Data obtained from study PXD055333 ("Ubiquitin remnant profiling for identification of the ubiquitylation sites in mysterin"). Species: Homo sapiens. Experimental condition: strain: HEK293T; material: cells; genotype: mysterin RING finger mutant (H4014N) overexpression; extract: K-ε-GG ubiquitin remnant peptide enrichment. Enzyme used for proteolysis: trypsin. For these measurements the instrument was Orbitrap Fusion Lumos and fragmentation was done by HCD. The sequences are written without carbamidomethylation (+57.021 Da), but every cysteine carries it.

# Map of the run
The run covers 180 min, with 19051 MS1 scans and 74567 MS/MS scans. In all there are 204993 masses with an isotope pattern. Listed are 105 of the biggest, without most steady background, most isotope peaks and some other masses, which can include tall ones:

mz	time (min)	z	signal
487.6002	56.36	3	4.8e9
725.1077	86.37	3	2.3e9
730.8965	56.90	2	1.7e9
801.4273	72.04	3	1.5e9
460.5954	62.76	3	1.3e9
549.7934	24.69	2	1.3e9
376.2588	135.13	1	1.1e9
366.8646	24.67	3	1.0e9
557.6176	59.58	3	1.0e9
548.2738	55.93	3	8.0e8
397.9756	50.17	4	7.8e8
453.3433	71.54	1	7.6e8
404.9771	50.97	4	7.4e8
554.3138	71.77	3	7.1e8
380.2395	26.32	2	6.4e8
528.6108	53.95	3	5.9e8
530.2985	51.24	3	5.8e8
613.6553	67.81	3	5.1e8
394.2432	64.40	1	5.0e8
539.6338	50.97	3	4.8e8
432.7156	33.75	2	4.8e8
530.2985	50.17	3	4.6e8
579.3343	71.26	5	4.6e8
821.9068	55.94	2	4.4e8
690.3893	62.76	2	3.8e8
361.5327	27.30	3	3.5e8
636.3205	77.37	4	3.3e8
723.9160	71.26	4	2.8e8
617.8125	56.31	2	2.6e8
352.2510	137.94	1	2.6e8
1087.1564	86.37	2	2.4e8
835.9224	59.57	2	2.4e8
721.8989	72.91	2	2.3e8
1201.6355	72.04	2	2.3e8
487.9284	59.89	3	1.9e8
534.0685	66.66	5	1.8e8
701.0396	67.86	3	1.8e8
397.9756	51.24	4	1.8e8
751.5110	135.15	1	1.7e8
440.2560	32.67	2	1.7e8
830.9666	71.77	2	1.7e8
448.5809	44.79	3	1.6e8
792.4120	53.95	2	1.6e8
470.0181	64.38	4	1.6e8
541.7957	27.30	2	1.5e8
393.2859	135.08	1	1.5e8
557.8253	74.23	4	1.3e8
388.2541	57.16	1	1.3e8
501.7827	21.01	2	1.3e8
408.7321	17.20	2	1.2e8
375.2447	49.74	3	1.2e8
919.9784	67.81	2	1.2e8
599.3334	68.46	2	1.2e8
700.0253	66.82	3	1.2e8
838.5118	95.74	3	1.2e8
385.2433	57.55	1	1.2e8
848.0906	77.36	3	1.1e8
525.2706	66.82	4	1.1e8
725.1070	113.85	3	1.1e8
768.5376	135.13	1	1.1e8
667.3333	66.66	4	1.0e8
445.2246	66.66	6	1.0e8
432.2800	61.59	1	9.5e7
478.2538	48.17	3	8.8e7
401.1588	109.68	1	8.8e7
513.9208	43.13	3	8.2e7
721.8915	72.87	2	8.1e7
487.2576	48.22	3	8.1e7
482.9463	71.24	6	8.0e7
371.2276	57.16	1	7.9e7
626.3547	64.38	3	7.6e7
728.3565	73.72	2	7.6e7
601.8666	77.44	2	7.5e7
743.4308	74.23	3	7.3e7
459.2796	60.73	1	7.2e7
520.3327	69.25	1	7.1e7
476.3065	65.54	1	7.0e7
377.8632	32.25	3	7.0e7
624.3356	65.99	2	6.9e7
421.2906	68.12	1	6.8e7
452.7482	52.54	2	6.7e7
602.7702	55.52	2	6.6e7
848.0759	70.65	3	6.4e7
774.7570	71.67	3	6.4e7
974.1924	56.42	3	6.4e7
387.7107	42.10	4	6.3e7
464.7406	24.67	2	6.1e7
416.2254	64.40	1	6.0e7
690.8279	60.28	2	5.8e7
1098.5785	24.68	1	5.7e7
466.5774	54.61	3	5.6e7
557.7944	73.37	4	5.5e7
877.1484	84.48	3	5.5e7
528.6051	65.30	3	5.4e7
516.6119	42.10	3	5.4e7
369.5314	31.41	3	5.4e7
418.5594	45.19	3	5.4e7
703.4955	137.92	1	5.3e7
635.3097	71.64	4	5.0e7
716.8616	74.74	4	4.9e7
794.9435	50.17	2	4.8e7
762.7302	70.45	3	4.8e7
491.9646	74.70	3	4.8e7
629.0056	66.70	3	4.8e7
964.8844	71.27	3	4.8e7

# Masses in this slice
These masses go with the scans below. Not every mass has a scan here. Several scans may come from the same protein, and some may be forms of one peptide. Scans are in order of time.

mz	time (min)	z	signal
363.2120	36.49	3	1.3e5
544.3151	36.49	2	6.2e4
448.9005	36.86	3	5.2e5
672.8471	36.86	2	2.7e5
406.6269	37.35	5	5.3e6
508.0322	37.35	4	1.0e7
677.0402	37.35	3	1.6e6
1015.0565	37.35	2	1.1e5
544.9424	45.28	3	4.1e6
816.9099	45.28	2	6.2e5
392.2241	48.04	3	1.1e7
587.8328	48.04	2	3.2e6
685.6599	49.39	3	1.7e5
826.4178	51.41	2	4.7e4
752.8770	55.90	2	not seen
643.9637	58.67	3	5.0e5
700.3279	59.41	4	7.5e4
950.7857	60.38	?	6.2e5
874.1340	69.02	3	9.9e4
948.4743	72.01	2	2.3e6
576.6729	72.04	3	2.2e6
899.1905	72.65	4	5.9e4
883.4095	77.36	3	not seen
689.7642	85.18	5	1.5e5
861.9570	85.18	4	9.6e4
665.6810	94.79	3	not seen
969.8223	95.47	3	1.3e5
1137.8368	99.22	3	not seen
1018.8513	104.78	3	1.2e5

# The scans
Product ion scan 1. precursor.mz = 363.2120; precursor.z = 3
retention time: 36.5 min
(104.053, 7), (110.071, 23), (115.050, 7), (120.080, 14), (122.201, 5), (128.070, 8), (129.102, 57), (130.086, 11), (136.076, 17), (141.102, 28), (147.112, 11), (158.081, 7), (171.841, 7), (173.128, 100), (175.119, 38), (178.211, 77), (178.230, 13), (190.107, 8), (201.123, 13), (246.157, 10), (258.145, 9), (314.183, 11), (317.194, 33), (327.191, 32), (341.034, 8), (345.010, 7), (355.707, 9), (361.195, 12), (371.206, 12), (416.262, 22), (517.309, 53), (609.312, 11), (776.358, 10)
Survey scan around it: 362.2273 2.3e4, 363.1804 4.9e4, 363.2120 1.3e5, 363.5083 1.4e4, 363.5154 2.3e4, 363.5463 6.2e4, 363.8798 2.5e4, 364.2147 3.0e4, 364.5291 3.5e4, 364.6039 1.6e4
Explained peaks:
175.119,y1
246.157,y2
317.194,y3
416.262,y4
517.309,y5
201.123,b2
258.145,b3
173.128,a2
314.183,internal AK[+114.0429]
371.206,internal GAK[+114.0429]
Interpretation: SLGAK[+114.0429]TVAAR [confident, 99%]

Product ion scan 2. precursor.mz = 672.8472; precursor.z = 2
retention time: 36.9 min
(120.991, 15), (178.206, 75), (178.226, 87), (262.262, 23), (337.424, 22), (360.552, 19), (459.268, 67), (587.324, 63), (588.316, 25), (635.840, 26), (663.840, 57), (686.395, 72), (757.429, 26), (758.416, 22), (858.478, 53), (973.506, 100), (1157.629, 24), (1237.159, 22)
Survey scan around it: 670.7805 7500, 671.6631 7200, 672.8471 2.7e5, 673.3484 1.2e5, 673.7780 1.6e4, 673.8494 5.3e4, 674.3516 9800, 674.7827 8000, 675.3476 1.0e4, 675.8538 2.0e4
Explained peaks:
459.268,y4
587.324,y5
686.395,y6
757.429,y7
858.478,y8
973.506,y9
663.840,p-H2O 2+
Interpretation: EK[+114.0429]DTAVQGNIR [confident, 99%]

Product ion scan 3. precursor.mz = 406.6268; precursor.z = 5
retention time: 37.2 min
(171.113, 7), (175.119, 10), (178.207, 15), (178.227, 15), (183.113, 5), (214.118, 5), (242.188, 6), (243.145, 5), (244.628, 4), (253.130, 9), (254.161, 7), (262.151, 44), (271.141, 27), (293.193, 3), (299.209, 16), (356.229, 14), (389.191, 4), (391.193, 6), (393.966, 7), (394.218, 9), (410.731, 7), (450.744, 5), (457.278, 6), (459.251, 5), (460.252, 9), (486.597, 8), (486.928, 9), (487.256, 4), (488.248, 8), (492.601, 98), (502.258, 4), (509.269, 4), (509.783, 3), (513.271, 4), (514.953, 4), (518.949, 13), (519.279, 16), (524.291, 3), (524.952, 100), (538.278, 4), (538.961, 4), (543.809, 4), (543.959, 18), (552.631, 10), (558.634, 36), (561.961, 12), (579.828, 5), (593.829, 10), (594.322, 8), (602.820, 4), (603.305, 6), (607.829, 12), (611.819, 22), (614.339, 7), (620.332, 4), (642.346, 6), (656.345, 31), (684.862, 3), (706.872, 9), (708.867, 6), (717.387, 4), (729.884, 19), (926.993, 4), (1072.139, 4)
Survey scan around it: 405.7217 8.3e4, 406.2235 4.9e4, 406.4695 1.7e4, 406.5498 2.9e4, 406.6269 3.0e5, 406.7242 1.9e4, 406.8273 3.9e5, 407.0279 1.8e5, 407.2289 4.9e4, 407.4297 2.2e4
Explained peaks:
175.119,y1
262.151,y2
391.193,y3
488.248,y4
244.628,y4 2+
656.345,y6
611.819,y11 2+
460.252,y12 3+
492.601,y13 3+
524.952,y14 3+
558.634,y15 3+
356.229,b2
457.278,b3
271.141,y5-H2O 2+
602.820,y11-H2O 2+
603.305,y11-NH3 2+
729.884,y13-NH3 2+
254.161,internal PR
Interpretation: LK[+114.0429]TPPRPQGQRPAPESR [confident, 99%]

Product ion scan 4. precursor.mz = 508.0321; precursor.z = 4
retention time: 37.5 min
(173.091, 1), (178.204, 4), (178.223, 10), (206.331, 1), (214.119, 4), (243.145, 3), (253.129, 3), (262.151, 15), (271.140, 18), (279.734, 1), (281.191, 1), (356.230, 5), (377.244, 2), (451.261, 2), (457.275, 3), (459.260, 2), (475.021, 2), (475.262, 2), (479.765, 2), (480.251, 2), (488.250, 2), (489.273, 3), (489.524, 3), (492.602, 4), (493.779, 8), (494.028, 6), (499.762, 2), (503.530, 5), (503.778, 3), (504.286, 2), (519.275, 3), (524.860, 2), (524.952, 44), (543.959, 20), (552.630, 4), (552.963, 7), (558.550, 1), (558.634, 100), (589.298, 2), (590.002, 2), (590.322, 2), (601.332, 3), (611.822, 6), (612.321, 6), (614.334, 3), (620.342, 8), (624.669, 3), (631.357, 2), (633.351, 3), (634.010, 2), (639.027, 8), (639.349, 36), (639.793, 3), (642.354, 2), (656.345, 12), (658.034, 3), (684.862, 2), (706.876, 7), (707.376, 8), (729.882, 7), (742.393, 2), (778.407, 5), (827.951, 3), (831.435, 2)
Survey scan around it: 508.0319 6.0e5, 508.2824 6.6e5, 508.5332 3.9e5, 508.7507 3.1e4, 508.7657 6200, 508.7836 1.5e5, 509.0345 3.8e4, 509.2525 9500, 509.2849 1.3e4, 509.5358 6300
The same neutral mass as scan 3, at another charge and at about the same time. Shared peaks include that scan's b3, y2, y4, y6, y11 2+, y13 3+, y14 3+ and y15 3+.
Explained peaks:
262.151,y2
488.250,y4
656.345,y6
611.822,y11 2+
492.602,y13 3+
524.952,y14 3+
558.634,y15 3+
639.349,y16 3+
479.765,y16 4+
356.230,b2
457.275,b3
590.002,b15 3+
271.140,y5-H2O 2+
729.882,y13-NH3 2+
778.407,y14-NH3 2+
503.530,p-H2O 4+
503.778,p-NH3 4+
633.351,internal PPRPQG
612.321,y11 2+ M+1
Interpretation: LK[+114.0429]TPPRPQGQRPAPESR [confident, 98%]

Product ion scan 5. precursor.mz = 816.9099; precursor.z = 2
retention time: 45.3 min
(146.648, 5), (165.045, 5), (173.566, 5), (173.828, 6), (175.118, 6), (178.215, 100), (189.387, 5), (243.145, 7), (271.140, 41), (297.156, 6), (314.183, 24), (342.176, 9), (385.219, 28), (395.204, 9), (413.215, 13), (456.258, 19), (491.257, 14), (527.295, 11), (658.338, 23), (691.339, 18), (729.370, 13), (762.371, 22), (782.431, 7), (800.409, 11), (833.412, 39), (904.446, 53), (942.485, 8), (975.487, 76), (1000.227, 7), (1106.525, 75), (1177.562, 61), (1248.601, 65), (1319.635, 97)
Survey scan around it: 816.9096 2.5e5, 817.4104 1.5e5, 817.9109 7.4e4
Explained peaks:
175.118,y1
491.257,y4
691.339,y6
762.371,y7
833.412,y8
904.446,y9
975.487,y10
1106.525,y11
1177.562,y12
1248.601,y13
1319.635,y14
314.183,b2
385.219,b3
456.258,b4
527.295,b5
658.338,b6
729.370,b7
800.409,b8
942.485,b10
297.156,b2-NH3
Interpretation: AK[+114.0429]AAAMAAAAAETSQR [confident, 99%]

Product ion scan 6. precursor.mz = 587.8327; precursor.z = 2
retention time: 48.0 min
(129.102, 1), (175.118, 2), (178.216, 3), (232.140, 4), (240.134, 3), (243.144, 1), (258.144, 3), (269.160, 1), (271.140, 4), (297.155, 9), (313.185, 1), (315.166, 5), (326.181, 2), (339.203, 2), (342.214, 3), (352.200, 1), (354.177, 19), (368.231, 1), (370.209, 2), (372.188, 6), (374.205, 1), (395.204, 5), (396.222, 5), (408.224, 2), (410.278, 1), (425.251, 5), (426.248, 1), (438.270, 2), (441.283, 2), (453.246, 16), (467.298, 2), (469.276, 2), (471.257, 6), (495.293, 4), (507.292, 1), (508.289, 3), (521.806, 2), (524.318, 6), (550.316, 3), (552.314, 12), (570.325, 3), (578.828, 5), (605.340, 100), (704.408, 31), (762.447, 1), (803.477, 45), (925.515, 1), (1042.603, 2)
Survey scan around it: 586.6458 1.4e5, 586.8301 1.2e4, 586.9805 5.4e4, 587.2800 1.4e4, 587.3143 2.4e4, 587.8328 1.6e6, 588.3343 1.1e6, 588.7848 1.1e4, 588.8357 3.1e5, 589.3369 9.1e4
Explained peaks:
175.118,y1
232.140,y2
395.204,y3
508.289,y4
605.340,y5
704.408,y6
803.477,y7
372.188,b2
471.257,b3
570.325,b4
354.177,b2-H2O
453.246,b3-H2O
552.314,b4-H2O
762.447,b6-H2O
925.515,b7-H2O
578.828,p-H2O 2+
342.214,internal K[+114.0429]V
374.205,internal PLY
441.283,internal K[+114.0429]VV
Interpretation: EK[+114.0429]VVPLYGR [confident, 99%]

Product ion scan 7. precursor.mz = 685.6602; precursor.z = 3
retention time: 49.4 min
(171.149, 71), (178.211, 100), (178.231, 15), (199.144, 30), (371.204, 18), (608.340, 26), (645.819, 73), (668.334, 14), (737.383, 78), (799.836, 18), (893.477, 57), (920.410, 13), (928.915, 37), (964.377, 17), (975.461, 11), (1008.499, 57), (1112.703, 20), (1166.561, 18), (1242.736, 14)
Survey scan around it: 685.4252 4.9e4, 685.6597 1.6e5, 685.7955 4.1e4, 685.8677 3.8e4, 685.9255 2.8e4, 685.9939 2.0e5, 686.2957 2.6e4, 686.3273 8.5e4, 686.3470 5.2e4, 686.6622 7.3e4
Explained peaks:
608.340,y5
737.383,y6
893.477,y8
1008.499,y9
1166.561,y11
928.915,y15 2+
199.144,b2
920.410,y15-NH3 2+
171.149,a2
371.204,internal K[+114.0429]Q
Interpretation: VVK[+114.0429]QCCGTDGVEANYIK [fairly confident, 90%]

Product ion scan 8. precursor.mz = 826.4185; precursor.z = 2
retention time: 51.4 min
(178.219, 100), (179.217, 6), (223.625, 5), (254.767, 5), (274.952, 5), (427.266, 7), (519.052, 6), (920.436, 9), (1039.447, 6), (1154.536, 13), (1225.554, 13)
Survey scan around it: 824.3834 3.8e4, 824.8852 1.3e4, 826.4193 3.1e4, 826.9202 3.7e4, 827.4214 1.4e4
Explained peaks:
920.436,y8
1154.536,y10
1225.554,y11
427.266,b3
Interpretation: IAK[+114.0429]AYAALTDEESR [tentative, 60%]

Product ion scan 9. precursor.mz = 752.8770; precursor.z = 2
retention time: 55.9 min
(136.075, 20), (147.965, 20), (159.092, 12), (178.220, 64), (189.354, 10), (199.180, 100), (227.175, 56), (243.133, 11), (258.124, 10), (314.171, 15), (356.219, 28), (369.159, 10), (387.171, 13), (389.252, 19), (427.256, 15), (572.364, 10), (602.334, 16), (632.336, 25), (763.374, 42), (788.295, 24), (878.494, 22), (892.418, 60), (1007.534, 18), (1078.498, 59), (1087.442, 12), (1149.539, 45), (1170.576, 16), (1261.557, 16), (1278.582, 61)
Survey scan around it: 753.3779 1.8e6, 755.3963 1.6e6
Explained peaks:
389.252,y2
632.336,y4
763.374,y5
892.418,y6
1078.498,y7
1149.539,y8
1278.582,y9
227.175,b2
356.219,b3
427.256,b4
1261.557,y9-NH3
199.180,a2
243.133,internal LE
258.124,internal AW
314.171,internal LEA
159.092,Imm-W
Interpretation: ILEAWEMNEK[+114.0429]K [leaning, 80%]; or ILEAWEMNEKK[+114.0429] [doubtful, 20%]
Too few site-determining ions to place the modification firmly.

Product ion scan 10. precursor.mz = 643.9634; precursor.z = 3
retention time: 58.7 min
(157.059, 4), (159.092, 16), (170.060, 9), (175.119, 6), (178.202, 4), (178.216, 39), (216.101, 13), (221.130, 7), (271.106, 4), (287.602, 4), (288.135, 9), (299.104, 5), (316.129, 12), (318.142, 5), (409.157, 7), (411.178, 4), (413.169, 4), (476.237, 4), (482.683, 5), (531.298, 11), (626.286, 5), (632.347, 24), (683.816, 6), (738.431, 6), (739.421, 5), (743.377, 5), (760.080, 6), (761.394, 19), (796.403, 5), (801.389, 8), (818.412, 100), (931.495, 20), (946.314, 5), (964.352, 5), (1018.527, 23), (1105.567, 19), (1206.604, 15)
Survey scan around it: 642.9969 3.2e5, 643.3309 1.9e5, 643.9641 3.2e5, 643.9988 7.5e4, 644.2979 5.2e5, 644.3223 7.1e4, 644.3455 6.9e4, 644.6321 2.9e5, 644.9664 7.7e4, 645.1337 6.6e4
Explained peaks:
175.119,y1
531.298,y3
632.347,y4
761.394,y5
818.412,y6
931.495,y7
1018.527,y8
1105.567,y9
1206.604,y10
683.816,y11 2+
316.129,b2
743.377,y5-H2O
801.389,y6-NH3
288.135,a2
409.157,internal TFC
159.092,Imm-W
Interpretation: WETFCTSSLGETNK[+114.0429]R [confident, 99%]

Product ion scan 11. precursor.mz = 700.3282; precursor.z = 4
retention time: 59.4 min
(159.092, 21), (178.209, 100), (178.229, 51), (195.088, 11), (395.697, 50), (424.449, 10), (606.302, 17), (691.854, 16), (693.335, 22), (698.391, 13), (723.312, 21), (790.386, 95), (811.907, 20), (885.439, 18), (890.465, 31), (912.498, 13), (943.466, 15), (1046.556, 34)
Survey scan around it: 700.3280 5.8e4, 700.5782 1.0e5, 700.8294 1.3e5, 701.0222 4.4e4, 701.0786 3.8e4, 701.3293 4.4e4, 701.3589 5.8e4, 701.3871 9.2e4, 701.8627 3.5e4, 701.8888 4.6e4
Explained peaks:
606.302,y5
693.335,y6
790.386,y7
395.697,y7 2+
195.088,b2
723.312,b7
159.092,Imm-W
Interpretation: GHEAAQEWSQGEAGK[+114.0429]GASLPSSASWR [tentative, 60%]

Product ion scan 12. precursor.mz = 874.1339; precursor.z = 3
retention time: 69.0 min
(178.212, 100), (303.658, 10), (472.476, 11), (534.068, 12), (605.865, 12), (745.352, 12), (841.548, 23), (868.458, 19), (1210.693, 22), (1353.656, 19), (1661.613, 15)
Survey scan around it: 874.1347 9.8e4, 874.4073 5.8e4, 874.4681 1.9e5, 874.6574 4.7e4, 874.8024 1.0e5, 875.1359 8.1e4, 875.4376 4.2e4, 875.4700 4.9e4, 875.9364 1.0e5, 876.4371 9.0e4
Explained peaks:
841.548,y7
1210.693,y11
605.865,y11 2+
1353.656,b11
745.352,b13-H2O 2+
868.458,p-NH3 3+
Interpretation: IANCIVHSTDK[+114.0429]GPNSALVQQLIK [tentative, 60%]

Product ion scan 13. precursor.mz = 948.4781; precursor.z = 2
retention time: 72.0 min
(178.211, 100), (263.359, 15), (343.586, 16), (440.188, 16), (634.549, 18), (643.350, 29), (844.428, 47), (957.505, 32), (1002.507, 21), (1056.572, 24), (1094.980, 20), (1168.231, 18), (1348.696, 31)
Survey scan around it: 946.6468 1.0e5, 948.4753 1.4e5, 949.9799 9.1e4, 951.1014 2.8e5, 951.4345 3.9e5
Explained peaks:
643.350,y4
844.428,y6
957.505,y7
1056.572,y8
1348.696,y10
Interpretation: EISFAYEVLSNPEK[+114.0429]R [fairly confident, 90%]

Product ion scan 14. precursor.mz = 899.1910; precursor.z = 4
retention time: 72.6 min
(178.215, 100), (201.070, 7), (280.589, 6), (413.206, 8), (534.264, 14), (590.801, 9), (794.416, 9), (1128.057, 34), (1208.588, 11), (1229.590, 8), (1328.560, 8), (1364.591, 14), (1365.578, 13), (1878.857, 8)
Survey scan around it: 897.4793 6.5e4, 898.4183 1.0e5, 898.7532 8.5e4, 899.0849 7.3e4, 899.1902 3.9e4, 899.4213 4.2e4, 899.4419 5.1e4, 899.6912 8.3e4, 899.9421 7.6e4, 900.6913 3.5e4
Explained peaks:
413.206,b7 2+
534.264,b9 2+
590.801,b10 2+
Interpretation: RPTFEGHIEICPPGMSHSACSVNK[+114.0429]SVLEAIR [tentative, 60%]

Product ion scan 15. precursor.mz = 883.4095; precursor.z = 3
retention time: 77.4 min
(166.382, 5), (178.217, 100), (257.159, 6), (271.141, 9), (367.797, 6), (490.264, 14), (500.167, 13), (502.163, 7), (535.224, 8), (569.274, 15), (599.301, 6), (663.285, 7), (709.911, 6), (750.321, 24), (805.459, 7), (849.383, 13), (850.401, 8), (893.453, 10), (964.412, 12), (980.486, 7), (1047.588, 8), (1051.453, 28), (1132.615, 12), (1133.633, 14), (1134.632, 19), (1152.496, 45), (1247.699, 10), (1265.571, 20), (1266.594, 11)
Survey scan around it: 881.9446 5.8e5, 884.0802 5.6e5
Explained peaks:
535.224,y4
663.285,y5
750.321,y6
849.383,y7
964.412,y8
1051.453,y9
1152.496,y10
1265.571,y11
569.274,b3
893.453,b6
980.486,b7
Interpretation: YK[+114.0429]YPNISCELLTSDVSQMNDR selected as M+1 [confident, 99%]

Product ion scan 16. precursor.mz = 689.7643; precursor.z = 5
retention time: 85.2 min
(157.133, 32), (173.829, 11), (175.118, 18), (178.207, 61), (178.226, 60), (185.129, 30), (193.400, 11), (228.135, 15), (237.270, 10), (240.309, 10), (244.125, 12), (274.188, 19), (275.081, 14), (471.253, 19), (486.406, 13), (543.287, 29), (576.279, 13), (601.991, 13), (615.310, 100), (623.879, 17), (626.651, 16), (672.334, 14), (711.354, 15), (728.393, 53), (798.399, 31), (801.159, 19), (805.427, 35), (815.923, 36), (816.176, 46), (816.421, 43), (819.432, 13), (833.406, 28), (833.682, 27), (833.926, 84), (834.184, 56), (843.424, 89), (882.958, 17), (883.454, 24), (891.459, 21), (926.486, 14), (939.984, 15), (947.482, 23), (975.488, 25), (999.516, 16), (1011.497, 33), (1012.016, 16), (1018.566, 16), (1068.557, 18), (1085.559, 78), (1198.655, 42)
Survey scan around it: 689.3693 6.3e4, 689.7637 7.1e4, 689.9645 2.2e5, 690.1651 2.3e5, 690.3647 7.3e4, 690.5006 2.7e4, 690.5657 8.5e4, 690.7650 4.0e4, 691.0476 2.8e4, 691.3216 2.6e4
Explained peaks:
175.118,y1
274.188,y2
615.310,y5
728.393,y6
843.424,y7
1085.559,y8
543.287,y8 2+
185.129,b2
833.406,b16 2+
626.651,b18 3+
157.133,a2
Interpretation: IANCIVHSTDKGPNSALVQQLIK[+114.0429]DLPDEVR [fairly confident, 90%]

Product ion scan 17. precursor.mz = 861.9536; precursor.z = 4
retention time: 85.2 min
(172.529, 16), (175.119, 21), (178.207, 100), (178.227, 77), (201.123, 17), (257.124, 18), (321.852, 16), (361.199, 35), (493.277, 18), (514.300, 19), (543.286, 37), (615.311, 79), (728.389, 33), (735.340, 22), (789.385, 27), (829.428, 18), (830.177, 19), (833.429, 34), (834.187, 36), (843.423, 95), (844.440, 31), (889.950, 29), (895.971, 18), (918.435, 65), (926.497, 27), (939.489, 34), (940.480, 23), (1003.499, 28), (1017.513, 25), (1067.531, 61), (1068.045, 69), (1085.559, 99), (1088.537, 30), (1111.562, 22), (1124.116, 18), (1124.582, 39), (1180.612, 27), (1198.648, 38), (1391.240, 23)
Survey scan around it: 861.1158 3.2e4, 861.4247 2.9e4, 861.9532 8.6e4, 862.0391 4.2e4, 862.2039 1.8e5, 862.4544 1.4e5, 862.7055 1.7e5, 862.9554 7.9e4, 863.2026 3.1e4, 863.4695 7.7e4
Same neutral mass as scan 16, in a different charge state and at about the same time. The peaks in common include that scan's y1, y5, y6, y7, y8 and y8 2+.
Explained peaks:
175.119,y1
615.311,y5
728.389,y6
843.423,y7
1085.559,y8
543.286,y8 2+
1198.648,y9
889.950,b17 2+
939.489,b18 2+
1003.499,b19 2+
1067.531,b20 2+
1180.612,b22 2+
789.385,b15-NH3 2+
257.124,internal QQ
Interpretation: IANCIVHSTDKGPNSALVQQLIK[+114.0429]DLPDEVR [fairly confident, 90%]

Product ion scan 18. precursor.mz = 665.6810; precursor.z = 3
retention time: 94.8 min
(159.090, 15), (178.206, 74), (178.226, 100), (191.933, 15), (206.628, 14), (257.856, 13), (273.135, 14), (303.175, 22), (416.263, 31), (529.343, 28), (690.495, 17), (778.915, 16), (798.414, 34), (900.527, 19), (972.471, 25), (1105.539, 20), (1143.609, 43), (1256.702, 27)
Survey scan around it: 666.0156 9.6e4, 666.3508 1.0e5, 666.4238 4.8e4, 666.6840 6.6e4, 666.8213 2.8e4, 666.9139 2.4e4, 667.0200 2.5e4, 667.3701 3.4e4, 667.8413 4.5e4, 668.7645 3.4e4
Explained peaks:
303.175,y2
416.263,y3
529.343,y4
900.527,y6
1143.609,y8
1256.702,y9
778.915,y11 2+
159.090,Imm-W
Interpretation: [-17.0265]-QDVLNWLNEEK[+114.0429]IIQR [confident, 99%]

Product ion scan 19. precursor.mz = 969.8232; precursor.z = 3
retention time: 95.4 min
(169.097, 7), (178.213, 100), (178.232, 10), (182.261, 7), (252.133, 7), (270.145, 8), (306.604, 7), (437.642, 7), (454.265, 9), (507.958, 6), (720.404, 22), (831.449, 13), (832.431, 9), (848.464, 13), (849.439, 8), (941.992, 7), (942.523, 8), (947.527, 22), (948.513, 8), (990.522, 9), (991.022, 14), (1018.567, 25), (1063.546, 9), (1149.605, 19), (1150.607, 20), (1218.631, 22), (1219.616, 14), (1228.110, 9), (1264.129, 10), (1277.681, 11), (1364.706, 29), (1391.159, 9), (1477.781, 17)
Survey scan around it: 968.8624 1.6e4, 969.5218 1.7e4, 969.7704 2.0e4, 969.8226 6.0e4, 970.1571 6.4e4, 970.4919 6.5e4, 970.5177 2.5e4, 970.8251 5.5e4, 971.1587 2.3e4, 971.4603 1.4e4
Explained peaks:
720.404,y6
848.464,y7
947.527,y8
1018.567,y9
1149.605,y10
1364.706,y12
1477.781,y13
169.097,b2
270.145,b3
454.265,b5
252.133,b3-H2O
1150.607,y10 M+1
Interpretation: APTLASLENCMK[+114.0429]LSQMAVQGLQQFK [fairly confident, 90%]

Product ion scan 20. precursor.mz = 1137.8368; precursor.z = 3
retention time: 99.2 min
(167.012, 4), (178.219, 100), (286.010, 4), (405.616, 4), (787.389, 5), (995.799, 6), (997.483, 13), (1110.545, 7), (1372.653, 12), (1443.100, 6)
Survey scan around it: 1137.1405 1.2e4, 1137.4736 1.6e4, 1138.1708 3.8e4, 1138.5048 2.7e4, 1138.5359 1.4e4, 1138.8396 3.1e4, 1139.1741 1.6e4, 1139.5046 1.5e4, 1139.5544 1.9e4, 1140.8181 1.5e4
Explained peaks:
997.483,y7
1110.545,y8
1372.653,y10
Interpretation: QALVNCNWSSFNDETCLMMINMFDK[+114.0429]TK [tentative, 55%]

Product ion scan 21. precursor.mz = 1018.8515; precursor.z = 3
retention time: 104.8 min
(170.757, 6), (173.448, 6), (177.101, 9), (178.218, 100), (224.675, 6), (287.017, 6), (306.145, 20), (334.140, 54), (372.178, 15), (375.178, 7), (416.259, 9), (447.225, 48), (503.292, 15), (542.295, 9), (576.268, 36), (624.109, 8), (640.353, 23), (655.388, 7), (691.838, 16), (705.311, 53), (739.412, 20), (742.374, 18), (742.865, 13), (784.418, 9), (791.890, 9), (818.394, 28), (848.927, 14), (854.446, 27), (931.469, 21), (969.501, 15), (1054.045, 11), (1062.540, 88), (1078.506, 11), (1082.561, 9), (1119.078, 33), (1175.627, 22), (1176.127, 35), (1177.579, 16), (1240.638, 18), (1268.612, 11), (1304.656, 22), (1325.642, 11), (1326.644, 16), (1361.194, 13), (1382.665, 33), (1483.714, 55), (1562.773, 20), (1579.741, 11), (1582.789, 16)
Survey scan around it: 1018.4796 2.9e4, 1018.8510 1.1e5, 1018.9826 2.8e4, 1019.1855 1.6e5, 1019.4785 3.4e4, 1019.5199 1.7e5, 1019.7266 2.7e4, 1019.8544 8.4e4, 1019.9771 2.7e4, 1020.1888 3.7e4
Explained peaks:
416.259,y4
503.292,y5
640.353,y6
739.412,y7
854.446,y8
1082.561,y10
1268.612,y12
1325.642,y13
1382.665,y14
691.838,y14 2+
1483.714,y15
742.374,y15 2+
1582.789,y16
791.890,y16 2+
969.501,y18 2+
1062.540,y20 2+
1119.078,y21 2+
1175.627,y22 2+
1304.656,y24 2+
1361.194,y25 2+
334.140,b3
447.225,b4
576.268,b5
705.311,b6
818.394,b7
931.469,b8
306.145,a3
372.178,internal LEE
542.295,internal LGEK[+114.0429]
1176.127,y22 2+ M+1
1326.644,y13 M+1
Interpretation: [+42.0106]-SGFLEELLGEK[+114.0429]LVTGGGEEVDVHSLGAR [confident, 99%]

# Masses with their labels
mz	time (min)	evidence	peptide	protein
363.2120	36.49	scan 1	SLGAK[+114.0429]TVAAR	SDSL
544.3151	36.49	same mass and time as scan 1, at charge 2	SLGAK[+114.0429]TVAAR	SDSL
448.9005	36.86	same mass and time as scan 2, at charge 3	EK[+114.0429]DTAVQGNIR	PEF1
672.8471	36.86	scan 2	EK[+114.0429]DTAVQGNIR	PEF1
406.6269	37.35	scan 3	LK[+114.0429]TPPRPQGQRPAPESR	RNF5
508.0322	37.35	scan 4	LK[+114.0429]TPPRPQGQRPAPESR	RNF5
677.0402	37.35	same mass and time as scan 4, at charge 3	LK[+114.0429]TPPRPQGQRPAPESR	RNF5
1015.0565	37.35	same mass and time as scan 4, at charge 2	LK[+114.0429]TPPRPQGQRPAPESR	RNF5
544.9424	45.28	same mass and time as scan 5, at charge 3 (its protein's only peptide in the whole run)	AK[+114.0429]AAAMAAAAAETSQR	NDFIP2 (rests on one peptide)
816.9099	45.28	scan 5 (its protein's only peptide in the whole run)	AK[+114.0429]AAAMAAAAAETSQR	NDFIP2 (rests on one peptide)
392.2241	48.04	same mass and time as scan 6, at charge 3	EK[+114.0429]VVPLYGR	RNF5
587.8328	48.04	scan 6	EK[+114.0429]VVPLYGR	RNF5
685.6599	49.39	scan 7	VVK[+114.0429]QCCGTDGVEANYIK	SF3B1
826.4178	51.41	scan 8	IAK[+114.0429]AYAALTDEESR (uncertain)	SEC63, if the peptide is right
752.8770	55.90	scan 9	ILEAWEMNEK[+114.0429]K (site uncertain)	PPP6R3
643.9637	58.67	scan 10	WETFCTSSLGETNK[+114.0429]R	PPP6R3
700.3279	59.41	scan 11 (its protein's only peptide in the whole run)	GHEAAQEWSQGEAGK[+114.0429]GASLPSSASWR (uncertain)	TUT1, if the peptide is right (rests on one peptide)
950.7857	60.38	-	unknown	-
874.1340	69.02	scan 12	IANCIVHSTDK[+114.0429]GPNSALVQQLIK (uncertain)	PPP6R3, if the peptide is right
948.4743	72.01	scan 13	EISFAYEVLSNPEK[+114.0429]R	DNAJA2
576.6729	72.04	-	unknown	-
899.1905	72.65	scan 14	RPTFEGHIEICPPGMSHSACSVNK[+114.0429]SVLEAIR (uncertain)	PPP6R3, if the peptide is right
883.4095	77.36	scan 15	YK[+114.0429]YPNISCELLTSDVSQMNDR selected as M+1	PPP6R3
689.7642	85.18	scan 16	IANCIVHSTDKGPNSALVQQLIK[+114.0429]DLPDEVR	PPP6R3
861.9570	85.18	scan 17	IANCIVHSTDKGPNSALVQQLIK[+114.0429]DLPDEVR	PPP6R3
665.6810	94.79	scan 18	[-17.0265]-QDVLNWLNEEK[+114.0429]IIQR	PPP6R3
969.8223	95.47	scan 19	APTLASLENCMK[+114.0429]LSQMAVQGLQQFK	SEC63
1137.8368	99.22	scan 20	QALVNCNWSSFNDETCLMMINMFDK[+114.0429]TK (uncertain)	PEF1, if the peptide is right
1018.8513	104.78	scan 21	[+42.0106]-SGFLEELLGEK[+114.0429]LVTGGGEEVDVHSLGAR	NXN

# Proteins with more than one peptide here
- Scans 3, 4 and 6: 2 peptides of E3 ubiquitin-protein ligase RNF5 (RNF5, Q99942). These scans cover residues 74-82 and 92-108 of its 180 residues.
- Scans 9, 10, 15, 16, 17 and 18: 5 peptides of Serine/threonine-protein phosphatase 6 regulatory subunit 3 (PPP6R3, Q5H9R7). These scans cover residues 75-95, 180-194, 437-447, 464-493 and 496-510 of its 873 residues. Scans 12 and 14 may belong here too.